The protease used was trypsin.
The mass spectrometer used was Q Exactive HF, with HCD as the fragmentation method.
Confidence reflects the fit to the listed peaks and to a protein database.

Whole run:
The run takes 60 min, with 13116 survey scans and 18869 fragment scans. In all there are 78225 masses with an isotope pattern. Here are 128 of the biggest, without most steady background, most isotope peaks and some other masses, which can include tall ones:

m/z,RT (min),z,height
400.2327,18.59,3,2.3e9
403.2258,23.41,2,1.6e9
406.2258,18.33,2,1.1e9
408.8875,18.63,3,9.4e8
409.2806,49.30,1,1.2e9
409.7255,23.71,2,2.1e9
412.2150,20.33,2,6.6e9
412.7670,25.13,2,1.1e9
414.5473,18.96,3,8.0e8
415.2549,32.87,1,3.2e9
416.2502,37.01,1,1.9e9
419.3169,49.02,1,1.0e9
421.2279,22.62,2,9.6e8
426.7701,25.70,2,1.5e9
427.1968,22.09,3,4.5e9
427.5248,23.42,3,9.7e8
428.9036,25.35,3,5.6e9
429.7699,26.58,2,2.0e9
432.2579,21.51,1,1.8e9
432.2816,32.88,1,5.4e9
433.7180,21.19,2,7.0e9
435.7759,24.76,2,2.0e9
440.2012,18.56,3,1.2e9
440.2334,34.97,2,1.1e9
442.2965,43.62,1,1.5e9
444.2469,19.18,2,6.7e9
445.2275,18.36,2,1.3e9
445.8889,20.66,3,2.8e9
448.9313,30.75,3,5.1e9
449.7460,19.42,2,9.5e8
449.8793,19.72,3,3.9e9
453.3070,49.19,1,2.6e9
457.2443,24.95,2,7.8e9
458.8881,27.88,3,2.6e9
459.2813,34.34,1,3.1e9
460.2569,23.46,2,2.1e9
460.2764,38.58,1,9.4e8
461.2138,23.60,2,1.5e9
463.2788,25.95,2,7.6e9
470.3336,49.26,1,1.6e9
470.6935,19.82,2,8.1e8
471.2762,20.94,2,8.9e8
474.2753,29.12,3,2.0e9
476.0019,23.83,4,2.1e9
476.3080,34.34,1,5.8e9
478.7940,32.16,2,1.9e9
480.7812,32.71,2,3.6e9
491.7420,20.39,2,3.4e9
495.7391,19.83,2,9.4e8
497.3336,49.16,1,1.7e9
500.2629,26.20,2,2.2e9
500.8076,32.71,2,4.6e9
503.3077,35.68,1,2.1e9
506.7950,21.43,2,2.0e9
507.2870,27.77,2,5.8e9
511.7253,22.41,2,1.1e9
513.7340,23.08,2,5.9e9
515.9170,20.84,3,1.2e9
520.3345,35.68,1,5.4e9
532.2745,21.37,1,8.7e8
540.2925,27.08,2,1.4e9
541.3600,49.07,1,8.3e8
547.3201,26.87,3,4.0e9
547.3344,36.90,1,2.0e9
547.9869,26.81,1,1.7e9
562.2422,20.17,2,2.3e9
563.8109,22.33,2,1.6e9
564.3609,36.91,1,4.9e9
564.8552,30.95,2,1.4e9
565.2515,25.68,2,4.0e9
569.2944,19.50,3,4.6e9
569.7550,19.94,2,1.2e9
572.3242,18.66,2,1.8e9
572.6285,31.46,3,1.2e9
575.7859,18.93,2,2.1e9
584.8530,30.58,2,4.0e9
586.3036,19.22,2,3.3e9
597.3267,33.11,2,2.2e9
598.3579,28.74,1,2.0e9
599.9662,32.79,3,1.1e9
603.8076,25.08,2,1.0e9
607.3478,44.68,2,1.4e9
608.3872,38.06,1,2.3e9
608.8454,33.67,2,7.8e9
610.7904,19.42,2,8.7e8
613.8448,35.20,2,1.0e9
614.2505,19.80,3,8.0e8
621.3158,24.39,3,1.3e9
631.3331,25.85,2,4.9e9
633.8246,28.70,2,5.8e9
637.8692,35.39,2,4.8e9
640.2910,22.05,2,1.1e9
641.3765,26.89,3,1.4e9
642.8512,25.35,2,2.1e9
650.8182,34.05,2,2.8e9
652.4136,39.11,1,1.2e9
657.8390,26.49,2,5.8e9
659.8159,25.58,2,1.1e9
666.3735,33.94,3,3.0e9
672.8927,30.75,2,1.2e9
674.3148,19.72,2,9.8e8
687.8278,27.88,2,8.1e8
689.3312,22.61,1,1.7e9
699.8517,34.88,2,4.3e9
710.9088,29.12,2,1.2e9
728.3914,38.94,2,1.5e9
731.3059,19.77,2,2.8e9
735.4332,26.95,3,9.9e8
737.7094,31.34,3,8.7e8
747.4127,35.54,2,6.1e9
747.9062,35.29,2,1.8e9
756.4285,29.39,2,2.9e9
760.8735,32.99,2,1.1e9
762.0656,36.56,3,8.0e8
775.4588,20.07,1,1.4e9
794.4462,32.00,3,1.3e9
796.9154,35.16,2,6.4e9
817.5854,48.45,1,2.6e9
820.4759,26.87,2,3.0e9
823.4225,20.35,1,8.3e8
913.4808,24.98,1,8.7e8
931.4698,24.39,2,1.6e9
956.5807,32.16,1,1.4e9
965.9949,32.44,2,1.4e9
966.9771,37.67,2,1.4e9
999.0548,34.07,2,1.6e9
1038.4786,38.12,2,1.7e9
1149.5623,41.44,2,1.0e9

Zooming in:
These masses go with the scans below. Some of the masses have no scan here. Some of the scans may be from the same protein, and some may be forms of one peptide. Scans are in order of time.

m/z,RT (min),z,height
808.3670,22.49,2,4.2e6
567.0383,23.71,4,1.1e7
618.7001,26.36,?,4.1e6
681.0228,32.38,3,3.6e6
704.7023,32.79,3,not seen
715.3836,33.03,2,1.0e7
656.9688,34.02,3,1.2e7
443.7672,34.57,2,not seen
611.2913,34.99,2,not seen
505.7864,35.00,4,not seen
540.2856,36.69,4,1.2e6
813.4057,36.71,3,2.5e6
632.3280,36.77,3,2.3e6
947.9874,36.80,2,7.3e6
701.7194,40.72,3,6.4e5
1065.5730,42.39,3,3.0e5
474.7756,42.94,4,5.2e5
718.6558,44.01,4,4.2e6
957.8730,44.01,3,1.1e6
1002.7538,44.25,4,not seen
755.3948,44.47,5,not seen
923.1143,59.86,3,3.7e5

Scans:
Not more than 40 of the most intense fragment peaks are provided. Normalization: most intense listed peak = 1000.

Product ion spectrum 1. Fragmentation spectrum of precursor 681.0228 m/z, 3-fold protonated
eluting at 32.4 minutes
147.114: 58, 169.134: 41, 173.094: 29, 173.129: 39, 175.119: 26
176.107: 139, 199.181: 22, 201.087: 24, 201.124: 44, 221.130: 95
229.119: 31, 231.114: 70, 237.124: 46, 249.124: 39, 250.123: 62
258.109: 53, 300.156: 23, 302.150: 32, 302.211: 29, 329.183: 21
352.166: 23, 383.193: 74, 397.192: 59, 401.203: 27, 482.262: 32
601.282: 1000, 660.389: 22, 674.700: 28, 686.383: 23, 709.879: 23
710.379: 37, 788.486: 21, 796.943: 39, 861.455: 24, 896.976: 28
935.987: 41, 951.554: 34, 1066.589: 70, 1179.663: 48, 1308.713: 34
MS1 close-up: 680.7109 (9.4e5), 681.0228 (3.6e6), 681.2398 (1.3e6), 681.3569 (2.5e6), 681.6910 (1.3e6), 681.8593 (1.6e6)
Matched peaks: 147.114 (y1) | 660.389 (y6) | 788.486 (y7) | 951.554 (y8) | 1066.589 (y9) | 1179.663 (y10) | 1308.713 (y11) | 796.943 (y14++) | 861.455 (y15++) | 896.976 (y16++) | 249.124 (b2) | 709.879 (y12-H2O++) | 710.379 (y12-NH3++) | 231.114 (b2-H2O) | 302.150 (b3-H2O) | 221.130 (a2) | 258.109 (internal-AEG) | 300.156 (internal-DIA) | 401.203 (internal-DIAT)
Sequence: FTAEGVQEIDYKDIATLK
Match confidence: 0.99

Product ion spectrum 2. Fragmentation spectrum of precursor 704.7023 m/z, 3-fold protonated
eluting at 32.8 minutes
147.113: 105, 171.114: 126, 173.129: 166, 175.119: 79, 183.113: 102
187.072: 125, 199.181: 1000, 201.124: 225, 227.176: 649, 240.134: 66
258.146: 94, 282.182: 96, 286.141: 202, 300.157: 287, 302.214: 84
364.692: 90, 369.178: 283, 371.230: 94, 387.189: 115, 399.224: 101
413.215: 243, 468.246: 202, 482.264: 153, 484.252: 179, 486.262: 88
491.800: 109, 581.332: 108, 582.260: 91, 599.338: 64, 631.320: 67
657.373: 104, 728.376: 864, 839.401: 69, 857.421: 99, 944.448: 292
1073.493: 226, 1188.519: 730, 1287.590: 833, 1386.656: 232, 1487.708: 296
Matched peaks: 147.113 (y1) | 413.215 (y3) | 484.252 (y4) | 631.320 (y5) | 728.376 (y6) | 364.692 (y6++) | 857.421 (y7) | 944.448 (y8) | 1073.493 (y9) | 1188.519 (y10) | 1287.590 (y11) | 1386.656 (y12) | 227.176 (b2) | 258.146 (y2-H2O) | 839.401 (y7-H2O) | 199.181 (a2) | 171.114 (internal-IG) | 300.157 (internal-GE[Methyl]V) | 387.189 (internal-GE[Methyl]VS)
Sequence: ILIGE[Methyl]VSVVDESEPFAHEK
Match confidence: 0.65

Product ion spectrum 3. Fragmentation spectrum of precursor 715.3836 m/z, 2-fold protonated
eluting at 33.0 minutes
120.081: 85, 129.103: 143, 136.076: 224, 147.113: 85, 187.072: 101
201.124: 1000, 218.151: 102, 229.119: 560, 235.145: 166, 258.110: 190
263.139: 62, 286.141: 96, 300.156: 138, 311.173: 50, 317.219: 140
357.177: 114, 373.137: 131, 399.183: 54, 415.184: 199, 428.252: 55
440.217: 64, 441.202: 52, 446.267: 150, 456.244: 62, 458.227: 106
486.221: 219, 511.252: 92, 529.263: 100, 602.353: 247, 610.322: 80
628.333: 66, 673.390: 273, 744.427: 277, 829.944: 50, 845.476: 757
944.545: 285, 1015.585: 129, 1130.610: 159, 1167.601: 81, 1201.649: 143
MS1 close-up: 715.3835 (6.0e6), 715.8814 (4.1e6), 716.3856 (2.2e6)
Matched peaks: -
Sequence: none found

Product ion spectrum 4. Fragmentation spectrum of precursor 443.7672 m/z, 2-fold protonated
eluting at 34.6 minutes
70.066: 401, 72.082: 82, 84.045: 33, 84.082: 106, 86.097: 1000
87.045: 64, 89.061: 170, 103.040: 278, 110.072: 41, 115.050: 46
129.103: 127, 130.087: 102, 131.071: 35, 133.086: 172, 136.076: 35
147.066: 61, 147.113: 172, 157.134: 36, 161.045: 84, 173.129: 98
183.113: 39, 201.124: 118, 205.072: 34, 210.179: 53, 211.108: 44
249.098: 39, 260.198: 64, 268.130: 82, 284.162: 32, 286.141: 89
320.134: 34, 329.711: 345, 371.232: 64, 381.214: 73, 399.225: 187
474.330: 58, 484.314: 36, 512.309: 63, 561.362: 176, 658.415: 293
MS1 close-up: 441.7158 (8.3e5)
Matched peaks: 147.113 (y1) | 260.198 (y2) | 84.045 (b1) | 399.225 (b4) | 129.103 (y1-H2O) | 130.087 (y1-NH3) | 381.214 (b4-H2O) | 371.232 (a4) | 84.082 (imm. K-NH3) | 86.097 (imm. L/I)
Sequence: [Delta:H(2)C(2)]-GTLTDLLK
Match confidence: 0.70

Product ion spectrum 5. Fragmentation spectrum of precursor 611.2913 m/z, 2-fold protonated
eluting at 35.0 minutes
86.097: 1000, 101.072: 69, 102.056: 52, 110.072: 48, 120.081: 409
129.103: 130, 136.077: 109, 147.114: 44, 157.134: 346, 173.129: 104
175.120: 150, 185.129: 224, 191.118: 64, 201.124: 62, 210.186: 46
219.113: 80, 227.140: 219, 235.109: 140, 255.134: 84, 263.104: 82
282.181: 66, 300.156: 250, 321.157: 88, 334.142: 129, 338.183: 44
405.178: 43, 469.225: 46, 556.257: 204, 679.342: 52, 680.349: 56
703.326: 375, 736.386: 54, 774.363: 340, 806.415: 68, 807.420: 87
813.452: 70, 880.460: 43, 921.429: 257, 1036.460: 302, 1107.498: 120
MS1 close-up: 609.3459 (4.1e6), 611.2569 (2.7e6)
Matched peaks: 175.120 (y1) | 921.429 (y8) | 1036.460 (y9) | 1107.498 (y10) | 185.129 (b2) | 300.156 (b3) | 157.134 (a2) | 86.097 (imm. L/I)
Sequence: IADDLAMNMAR with an M+1 precursor
Match confidence: 0.90

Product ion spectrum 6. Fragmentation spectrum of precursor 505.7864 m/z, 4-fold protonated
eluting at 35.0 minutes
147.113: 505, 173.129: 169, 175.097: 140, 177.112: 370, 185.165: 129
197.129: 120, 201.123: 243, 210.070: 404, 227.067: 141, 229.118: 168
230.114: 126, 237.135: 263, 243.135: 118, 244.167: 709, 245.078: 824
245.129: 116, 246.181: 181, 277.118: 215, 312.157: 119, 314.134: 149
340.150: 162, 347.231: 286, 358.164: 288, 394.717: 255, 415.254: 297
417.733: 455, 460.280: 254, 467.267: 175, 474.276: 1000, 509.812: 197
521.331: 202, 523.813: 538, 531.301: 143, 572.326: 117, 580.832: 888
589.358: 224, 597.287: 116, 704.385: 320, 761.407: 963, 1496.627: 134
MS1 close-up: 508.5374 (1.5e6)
Matched peaks: 147.113 (y1) | 246.181 (y2) | 347.231 (y3) | 589.358 (y5) | 704.385 (y6) | 761.407 (y7) | 521.331 (b4) | 417.733 (b7++) | 474.276 (b8++) | 523.813 (b9++) | 580.832 (b10++) | 572.326 (y5-NH3) | 173.129 (internal-TV-CO) | 201.123 (internal-TV) | 227.067 (internal-DE-H2O) | 243.135 (internal-EI) | 245.078 (internal-DE) | 314.134 (internal-PSE) | 340.150 (internal-DEI-H2O) | 358.164 (internal-DEI)
Sequence: RVKHPSEIVNVGDEITVK
Match confidence: 0.99

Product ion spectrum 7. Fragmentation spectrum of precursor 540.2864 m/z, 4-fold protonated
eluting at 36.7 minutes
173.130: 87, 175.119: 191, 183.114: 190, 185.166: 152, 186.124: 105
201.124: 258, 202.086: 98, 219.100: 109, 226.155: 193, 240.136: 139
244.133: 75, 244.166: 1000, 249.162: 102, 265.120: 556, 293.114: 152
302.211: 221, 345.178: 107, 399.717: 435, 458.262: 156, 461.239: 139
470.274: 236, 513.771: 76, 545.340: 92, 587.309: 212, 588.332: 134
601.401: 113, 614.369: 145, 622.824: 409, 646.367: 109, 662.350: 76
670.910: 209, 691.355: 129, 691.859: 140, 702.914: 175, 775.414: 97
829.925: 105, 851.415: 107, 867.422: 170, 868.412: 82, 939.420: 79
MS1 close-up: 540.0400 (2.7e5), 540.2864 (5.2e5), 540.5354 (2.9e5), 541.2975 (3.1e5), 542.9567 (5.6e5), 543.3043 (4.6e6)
Matched peaks: 175.119 (y1) | 470.274 (y4) | 399.717 (y7++) | 513.771 (y9++) | 587.309 (y10++) | 622.824 (y11++) | 691.355 (y12++) | 461.239 (y12+++) | 662.350 (b6) | 691.859 (y12++ isotope)
Sequence: GAEKIYLHAFLDGRDTPPR with an M+2 precursor
Match confidence: 0.90

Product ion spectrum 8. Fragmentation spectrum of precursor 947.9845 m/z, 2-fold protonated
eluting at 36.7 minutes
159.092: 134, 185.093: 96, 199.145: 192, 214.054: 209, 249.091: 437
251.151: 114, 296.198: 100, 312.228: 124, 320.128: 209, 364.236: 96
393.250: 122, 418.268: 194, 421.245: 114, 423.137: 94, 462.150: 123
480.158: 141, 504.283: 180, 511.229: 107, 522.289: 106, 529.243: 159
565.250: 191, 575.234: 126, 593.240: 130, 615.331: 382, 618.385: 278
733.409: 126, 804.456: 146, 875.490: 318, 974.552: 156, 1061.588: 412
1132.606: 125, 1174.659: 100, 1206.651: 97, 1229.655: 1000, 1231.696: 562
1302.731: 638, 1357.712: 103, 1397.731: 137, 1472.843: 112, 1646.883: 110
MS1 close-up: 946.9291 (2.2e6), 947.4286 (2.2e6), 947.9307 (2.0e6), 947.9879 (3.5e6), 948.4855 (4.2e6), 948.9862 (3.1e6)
Matched peaks: 418.268 (y4) | 618.385 (y6) | 733.409 (y7) | 804.456 (y8) | 875.490 (y9) | 974.552 (y10) | 1061.588 (y11) | 1174.659 (y12) | 1231.696 (y13) | 1302.731 (y14) | 1472.843 (y16) | 1646.883 (y18) | 249.091 (b2) | 320.128 (b3) | 423.137 (b4) | 480.158 (b5) | 593.240 (b6) | 522.289 (y11-H2O++) | 185.093 (b2-CH4SO) | 462.150 (b5-H2O) | 529.243 (b6-CH4SO) | 575.234 (b6-H2O) | 565.250 (a6)
Sequence: TM[Oxidation]ACGIAGLSVAADSLSAIK
Match confidence: 0.99

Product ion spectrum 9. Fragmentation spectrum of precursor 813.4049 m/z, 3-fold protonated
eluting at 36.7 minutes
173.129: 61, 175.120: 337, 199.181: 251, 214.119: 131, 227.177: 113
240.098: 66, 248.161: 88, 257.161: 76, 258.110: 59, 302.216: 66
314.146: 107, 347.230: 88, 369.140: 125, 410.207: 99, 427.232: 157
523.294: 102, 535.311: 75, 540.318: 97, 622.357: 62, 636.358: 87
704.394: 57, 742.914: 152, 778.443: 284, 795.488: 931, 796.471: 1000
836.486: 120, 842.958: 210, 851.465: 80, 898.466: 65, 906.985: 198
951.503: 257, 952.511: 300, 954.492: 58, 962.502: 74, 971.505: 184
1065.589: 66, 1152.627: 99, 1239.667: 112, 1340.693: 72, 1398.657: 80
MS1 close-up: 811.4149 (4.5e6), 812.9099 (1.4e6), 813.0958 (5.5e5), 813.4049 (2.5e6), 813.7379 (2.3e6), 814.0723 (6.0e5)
Matched peaks: 175.120 (y1) | 742.914 (y14++) | 778.443 (y15++) | 842.958 (y16++) | 906.985 (y17++) | 971.505 (y18++) | 369.140 (b3) | 898.466 (y17-NH3++) | 962.502 (y18-H2O++) | 240.098 (internal-AEG-H2O) | 258.110 (internal-AEG)
Sequence: [Gln->pyro-Glu]-QEQQEQEAAELQAVTAIAEGRR
Match confidence: 0.90

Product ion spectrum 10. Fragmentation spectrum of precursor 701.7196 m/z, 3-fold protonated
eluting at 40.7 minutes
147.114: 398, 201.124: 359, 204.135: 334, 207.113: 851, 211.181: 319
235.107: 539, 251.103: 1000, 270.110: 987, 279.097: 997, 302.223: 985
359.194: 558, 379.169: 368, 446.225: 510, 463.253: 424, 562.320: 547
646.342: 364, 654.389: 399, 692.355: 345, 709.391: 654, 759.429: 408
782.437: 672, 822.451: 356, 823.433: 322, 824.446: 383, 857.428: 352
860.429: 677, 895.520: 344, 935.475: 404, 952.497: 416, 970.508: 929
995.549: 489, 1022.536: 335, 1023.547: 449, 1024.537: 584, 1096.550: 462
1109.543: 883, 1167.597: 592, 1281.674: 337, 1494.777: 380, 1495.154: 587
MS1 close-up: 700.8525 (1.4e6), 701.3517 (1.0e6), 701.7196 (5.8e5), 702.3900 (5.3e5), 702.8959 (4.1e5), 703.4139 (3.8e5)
Matched peaks: 147.114 (y1) | 463.253 (y4) | 562.320 (y5) | 709.391 (y6) | 1109.543 (y10) | 654.389 (b6) | 782.437 (b7) | 895.520 (b8) | 1281.674 (b12) | 446.225 (y4-NH3) | 692.355 (y6-NH3) | 970.508 (b18-NH3++)
Sequence: [Formyl]-VLGDKIQLVGDDLFVTNTK
Match confidence: 0.85

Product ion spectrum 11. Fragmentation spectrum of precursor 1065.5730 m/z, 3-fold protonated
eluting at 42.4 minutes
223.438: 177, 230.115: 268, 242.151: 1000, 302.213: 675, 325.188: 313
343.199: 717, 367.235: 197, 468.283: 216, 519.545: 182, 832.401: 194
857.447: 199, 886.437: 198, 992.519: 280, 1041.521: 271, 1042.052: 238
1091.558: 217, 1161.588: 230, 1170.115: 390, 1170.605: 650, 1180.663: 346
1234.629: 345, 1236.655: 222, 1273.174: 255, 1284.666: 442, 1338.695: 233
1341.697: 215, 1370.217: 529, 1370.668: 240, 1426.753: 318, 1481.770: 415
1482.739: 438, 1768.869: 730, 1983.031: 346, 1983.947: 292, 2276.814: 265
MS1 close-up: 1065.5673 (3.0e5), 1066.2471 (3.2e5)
Matched peaks: 1180.663 (y10) | 1481.770 (y13) | 1768.869 (y16) | 1983.031 (y18) | 1041.521 (y19++) | 1170.115 (y22++) | 1234.629 (y23++) | 1341.697 (y25++) | 1370.217 (y26++) | 1426.753 (y27++) | 242.151 (b2) | 343.199 (b3) | 1161.588 (y22-NH3++) | 325.188 (b3-H2O) | 230.115 (internal-QT)
Sequence: LQTLGLTQ[Deamidated]GTVVTISAEGEDEQKAVEHLVK
Match confidence: 0.45
Other contenders: LQTLGLTQGTVVTISAEGEDEQKAVEHLVK with an M+1 precursor (prob. 0.20)

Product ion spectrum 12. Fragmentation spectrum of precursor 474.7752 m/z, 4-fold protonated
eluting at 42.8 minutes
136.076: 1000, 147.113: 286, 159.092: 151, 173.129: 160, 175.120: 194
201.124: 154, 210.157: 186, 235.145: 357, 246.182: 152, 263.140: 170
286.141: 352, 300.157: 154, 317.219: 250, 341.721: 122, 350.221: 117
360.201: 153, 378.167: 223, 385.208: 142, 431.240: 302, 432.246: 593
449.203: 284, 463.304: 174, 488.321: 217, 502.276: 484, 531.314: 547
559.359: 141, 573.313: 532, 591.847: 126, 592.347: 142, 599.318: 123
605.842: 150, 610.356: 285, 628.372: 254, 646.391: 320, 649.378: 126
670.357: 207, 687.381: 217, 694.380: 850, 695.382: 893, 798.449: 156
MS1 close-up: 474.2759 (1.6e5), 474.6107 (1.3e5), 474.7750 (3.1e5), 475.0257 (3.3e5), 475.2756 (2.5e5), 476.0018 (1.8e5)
Matched peaks: -
Sequence: unknown

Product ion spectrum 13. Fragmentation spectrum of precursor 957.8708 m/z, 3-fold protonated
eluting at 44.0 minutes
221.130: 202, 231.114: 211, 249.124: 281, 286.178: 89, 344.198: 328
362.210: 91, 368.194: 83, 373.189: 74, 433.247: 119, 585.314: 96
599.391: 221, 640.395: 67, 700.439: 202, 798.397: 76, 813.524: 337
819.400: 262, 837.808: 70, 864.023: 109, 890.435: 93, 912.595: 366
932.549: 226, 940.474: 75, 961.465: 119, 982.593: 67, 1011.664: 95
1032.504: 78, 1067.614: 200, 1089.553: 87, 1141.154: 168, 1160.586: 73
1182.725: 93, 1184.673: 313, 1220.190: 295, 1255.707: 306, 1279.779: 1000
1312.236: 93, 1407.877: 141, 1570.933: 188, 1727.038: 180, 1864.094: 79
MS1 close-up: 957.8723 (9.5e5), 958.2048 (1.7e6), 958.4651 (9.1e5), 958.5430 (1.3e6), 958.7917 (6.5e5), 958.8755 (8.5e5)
Matched peaks: 599.391 (y5) | 700.439 (y6) | 813.524 (y7) | 912.595 (y8) | 1011.664 (y9) | 1182.725 (y11) | 1279.779 (y12) | 640.395 (y12++) | 1407.877 (y13) | 1570.933 (y14) | 1727.038 (y16) | 864.023 (y16++) | 1864.094 (y17) | 932.549 (y17++) | 1067.614 (y20++) | 1141.154 (y21++) | 1184.673 (y22++) | 1220.190 (y23++) | 1255.707 (y24++) | 1312.236 (y25++) | 249.124 (b2) | 362.210 (b3) | 433.247 (b4) | 231.114 (b2-H2O) | 344.198 (b3-H2O) | 221.130 (a2) | 286.178 (internal-TIA) | 368.194 (internal-PGNV)
Sequence: FTIAASFGNVHGVYKPGNVVLTPTILR
Match confidence: 0.99

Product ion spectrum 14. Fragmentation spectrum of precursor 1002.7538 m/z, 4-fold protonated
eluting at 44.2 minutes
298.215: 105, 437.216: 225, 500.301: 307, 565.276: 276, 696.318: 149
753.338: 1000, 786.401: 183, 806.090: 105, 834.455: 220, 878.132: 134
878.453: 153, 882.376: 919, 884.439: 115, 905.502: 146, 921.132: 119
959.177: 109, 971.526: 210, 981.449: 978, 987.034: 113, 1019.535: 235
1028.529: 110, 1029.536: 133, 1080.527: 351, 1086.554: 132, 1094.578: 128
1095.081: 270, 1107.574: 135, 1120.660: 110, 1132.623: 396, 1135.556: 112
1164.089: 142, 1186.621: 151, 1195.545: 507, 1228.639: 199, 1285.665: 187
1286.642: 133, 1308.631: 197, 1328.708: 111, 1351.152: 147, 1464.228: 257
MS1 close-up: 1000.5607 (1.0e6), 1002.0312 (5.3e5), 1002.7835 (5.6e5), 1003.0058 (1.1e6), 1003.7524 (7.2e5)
Matched peaks: 437.216 (y3) | 565.276 (y4) | 696.318 (y5) | 753.338 (y6) | 882.376 (y7) | 981.449 (y8) | 1080.527 (y9) | 1195.545 (y10) | 1308.631 (y11) | 298.215 (b3) | 971.526 (b9) | 1107.574 (b22++) | 1228.639 (b24++) | 1019.535 (b20-H2O++)
Sequence: LIAEAMDKVGKEGVITVEDGTGLEDELDVVEGMQFDR
Match confidence: 0.90

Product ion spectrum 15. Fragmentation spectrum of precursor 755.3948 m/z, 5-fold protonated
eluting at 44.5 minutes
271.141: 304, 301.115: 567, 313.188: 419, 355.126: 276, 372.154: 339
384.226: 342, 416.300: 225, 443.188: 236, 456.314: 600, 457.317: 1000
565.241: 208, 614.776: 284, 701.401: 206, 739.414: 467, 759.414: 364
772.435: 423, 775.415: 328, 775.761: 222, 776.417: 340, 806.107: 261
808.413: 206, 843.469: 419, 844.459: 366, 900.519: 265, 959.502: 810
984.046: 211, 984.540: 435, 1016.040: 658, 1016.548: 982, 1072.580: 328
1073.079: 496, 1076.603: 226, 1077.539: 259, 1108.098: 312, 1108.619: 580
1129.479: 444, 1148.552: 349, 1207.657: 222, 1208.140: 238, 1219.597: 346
Matched peaks: 416.300 (y3) | 775.415 (y6) | 1077.539 (y9) | 1148.552 (y10) | 1219.597 (y11) | 759.414 (y14++) | 844.459 (y16++) | 959.502 (y18++) | 1016.040 (y19++) | 1072.580 (y20++) | 1108.098 (y21++) | 1207.657 (y23++) | 301.115 (b3) | 372.154 (b4) | 443.188 (b5) | 984.046 (y19-CH4SO++) | 355.126 (b4-NH3) | 1129.479 (b13-H2O) | 271.141 (internal-AQA) | 313.188 (internal-LAQ) | 384.226 (internal-LAQA) | 984.540 (y19-CH4SO++ isotope) | 1016.548 (y19++ isotope) | 1073.079 (y20++ isotope)
Sequence: ANDAAGDGTTTATVLAQAIITEGLKAVAAGMNPM[Oxidation]DLKR
Match confidence: 0.65
Other contenders: ANDAAGDGTTTATVLAQAIITEGLKAVAAGM[Oxidation]NPMDLKR (prob. 0.25)

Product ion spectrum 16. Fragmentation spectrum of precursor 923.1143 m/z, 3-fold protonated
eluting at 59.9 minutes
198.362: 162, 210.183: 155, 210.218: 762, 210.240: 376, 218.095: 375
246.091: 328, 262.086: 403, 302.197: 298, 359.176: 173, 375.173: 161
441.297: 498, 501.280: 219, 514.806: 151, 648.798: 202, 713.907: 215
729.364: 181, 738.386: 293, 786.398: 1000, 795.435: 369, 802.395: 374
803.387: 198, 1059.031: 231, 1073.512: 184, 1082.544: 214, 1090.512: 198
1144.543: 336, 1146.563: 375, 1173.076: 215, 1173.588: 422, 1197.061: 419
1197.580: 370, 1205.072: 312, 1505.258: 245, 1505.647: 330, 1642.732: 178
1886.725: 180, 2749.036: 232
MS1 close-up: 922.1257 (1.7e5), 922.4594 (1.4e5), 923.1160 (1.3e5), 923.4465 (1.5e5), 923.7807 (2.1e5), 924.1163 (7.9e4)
Matched peaks: 501.280 (y4) | 729.364 (y6) | 786.398 (y7) | 1073.512 (y10) | 1144.543 (y11) | 1082.544 (y21++) | 1146.563 (y23++) | 262.086 (b2) | 375.173 (b3) | 803.387 (b8)
Sequence: NM[Oxidation]ITGAAQMDGAILVVAATDGPMPQTR + a sodium ion in place of a proton (+21.982 Da) (site open)
Match confidence: 0.35

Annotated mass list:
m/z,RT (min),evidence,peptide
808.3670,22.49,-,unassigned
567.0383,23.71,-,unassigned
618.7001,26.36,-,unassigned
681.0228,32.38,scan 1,FTAEGVQEIDYKDIATLK
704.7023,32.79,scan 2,ILIGE[Methyl]VSVVDESEPFAHEK (uncertain)
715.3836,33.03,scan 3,unassigned
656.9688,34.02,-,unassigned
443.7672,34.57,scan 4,[Delta:H(2)C(2)]-GTLTDLLK (uncertain)
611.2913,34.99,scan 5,IADDLAMNMAR with an M+1 precursor
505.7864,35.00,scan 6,RVKHPSEIVNVGDEITVK
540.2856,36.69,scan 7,GAEKIYLHAFLDGRDTPPR with an M+2 precursor
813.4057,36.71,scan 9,[Gln->pyro-Glu]-QEQQEQEAAELQAVTAIAEGRR
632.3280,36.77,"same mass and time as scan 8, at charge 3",TM[Oxidation]ACGIAGLSVAADSLSAIK
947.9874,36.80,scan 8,TM[Oxidation]ACGIAGLSVAADSLSAIK
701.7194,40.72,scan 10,[Formyl]-VLGDKIQLVGDDLFVTNTK
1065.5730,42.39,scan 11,LQTLGLTQ[Deamidated]GTVVTISAEGEDEQKAVEHLVK (only a guess)
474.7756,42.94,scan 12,unassigned
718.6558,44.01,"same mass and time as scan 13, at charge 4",FTIAASFGNVHGVYKPGNVVLTPTILR
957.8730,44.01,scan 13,FTIAASFGNVHGVYKPGNVVLTPTILR
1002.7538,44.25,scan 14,LIAEAMDKVGKEGVITVEDGTGLEDELDVVEGMQFDR
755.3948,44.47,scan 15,ANDAAGDGTTTATVLAQAIITEGLKAVAAGMNPM[Oxidation]DLKR (site uncertain)
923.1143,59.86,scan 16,"NM[Oxidation]ITGAAQMDGAILVVAATDGPMPQTR plus a sodium ion in place of a proton (+21.982 Da), site not determined (only a guess)"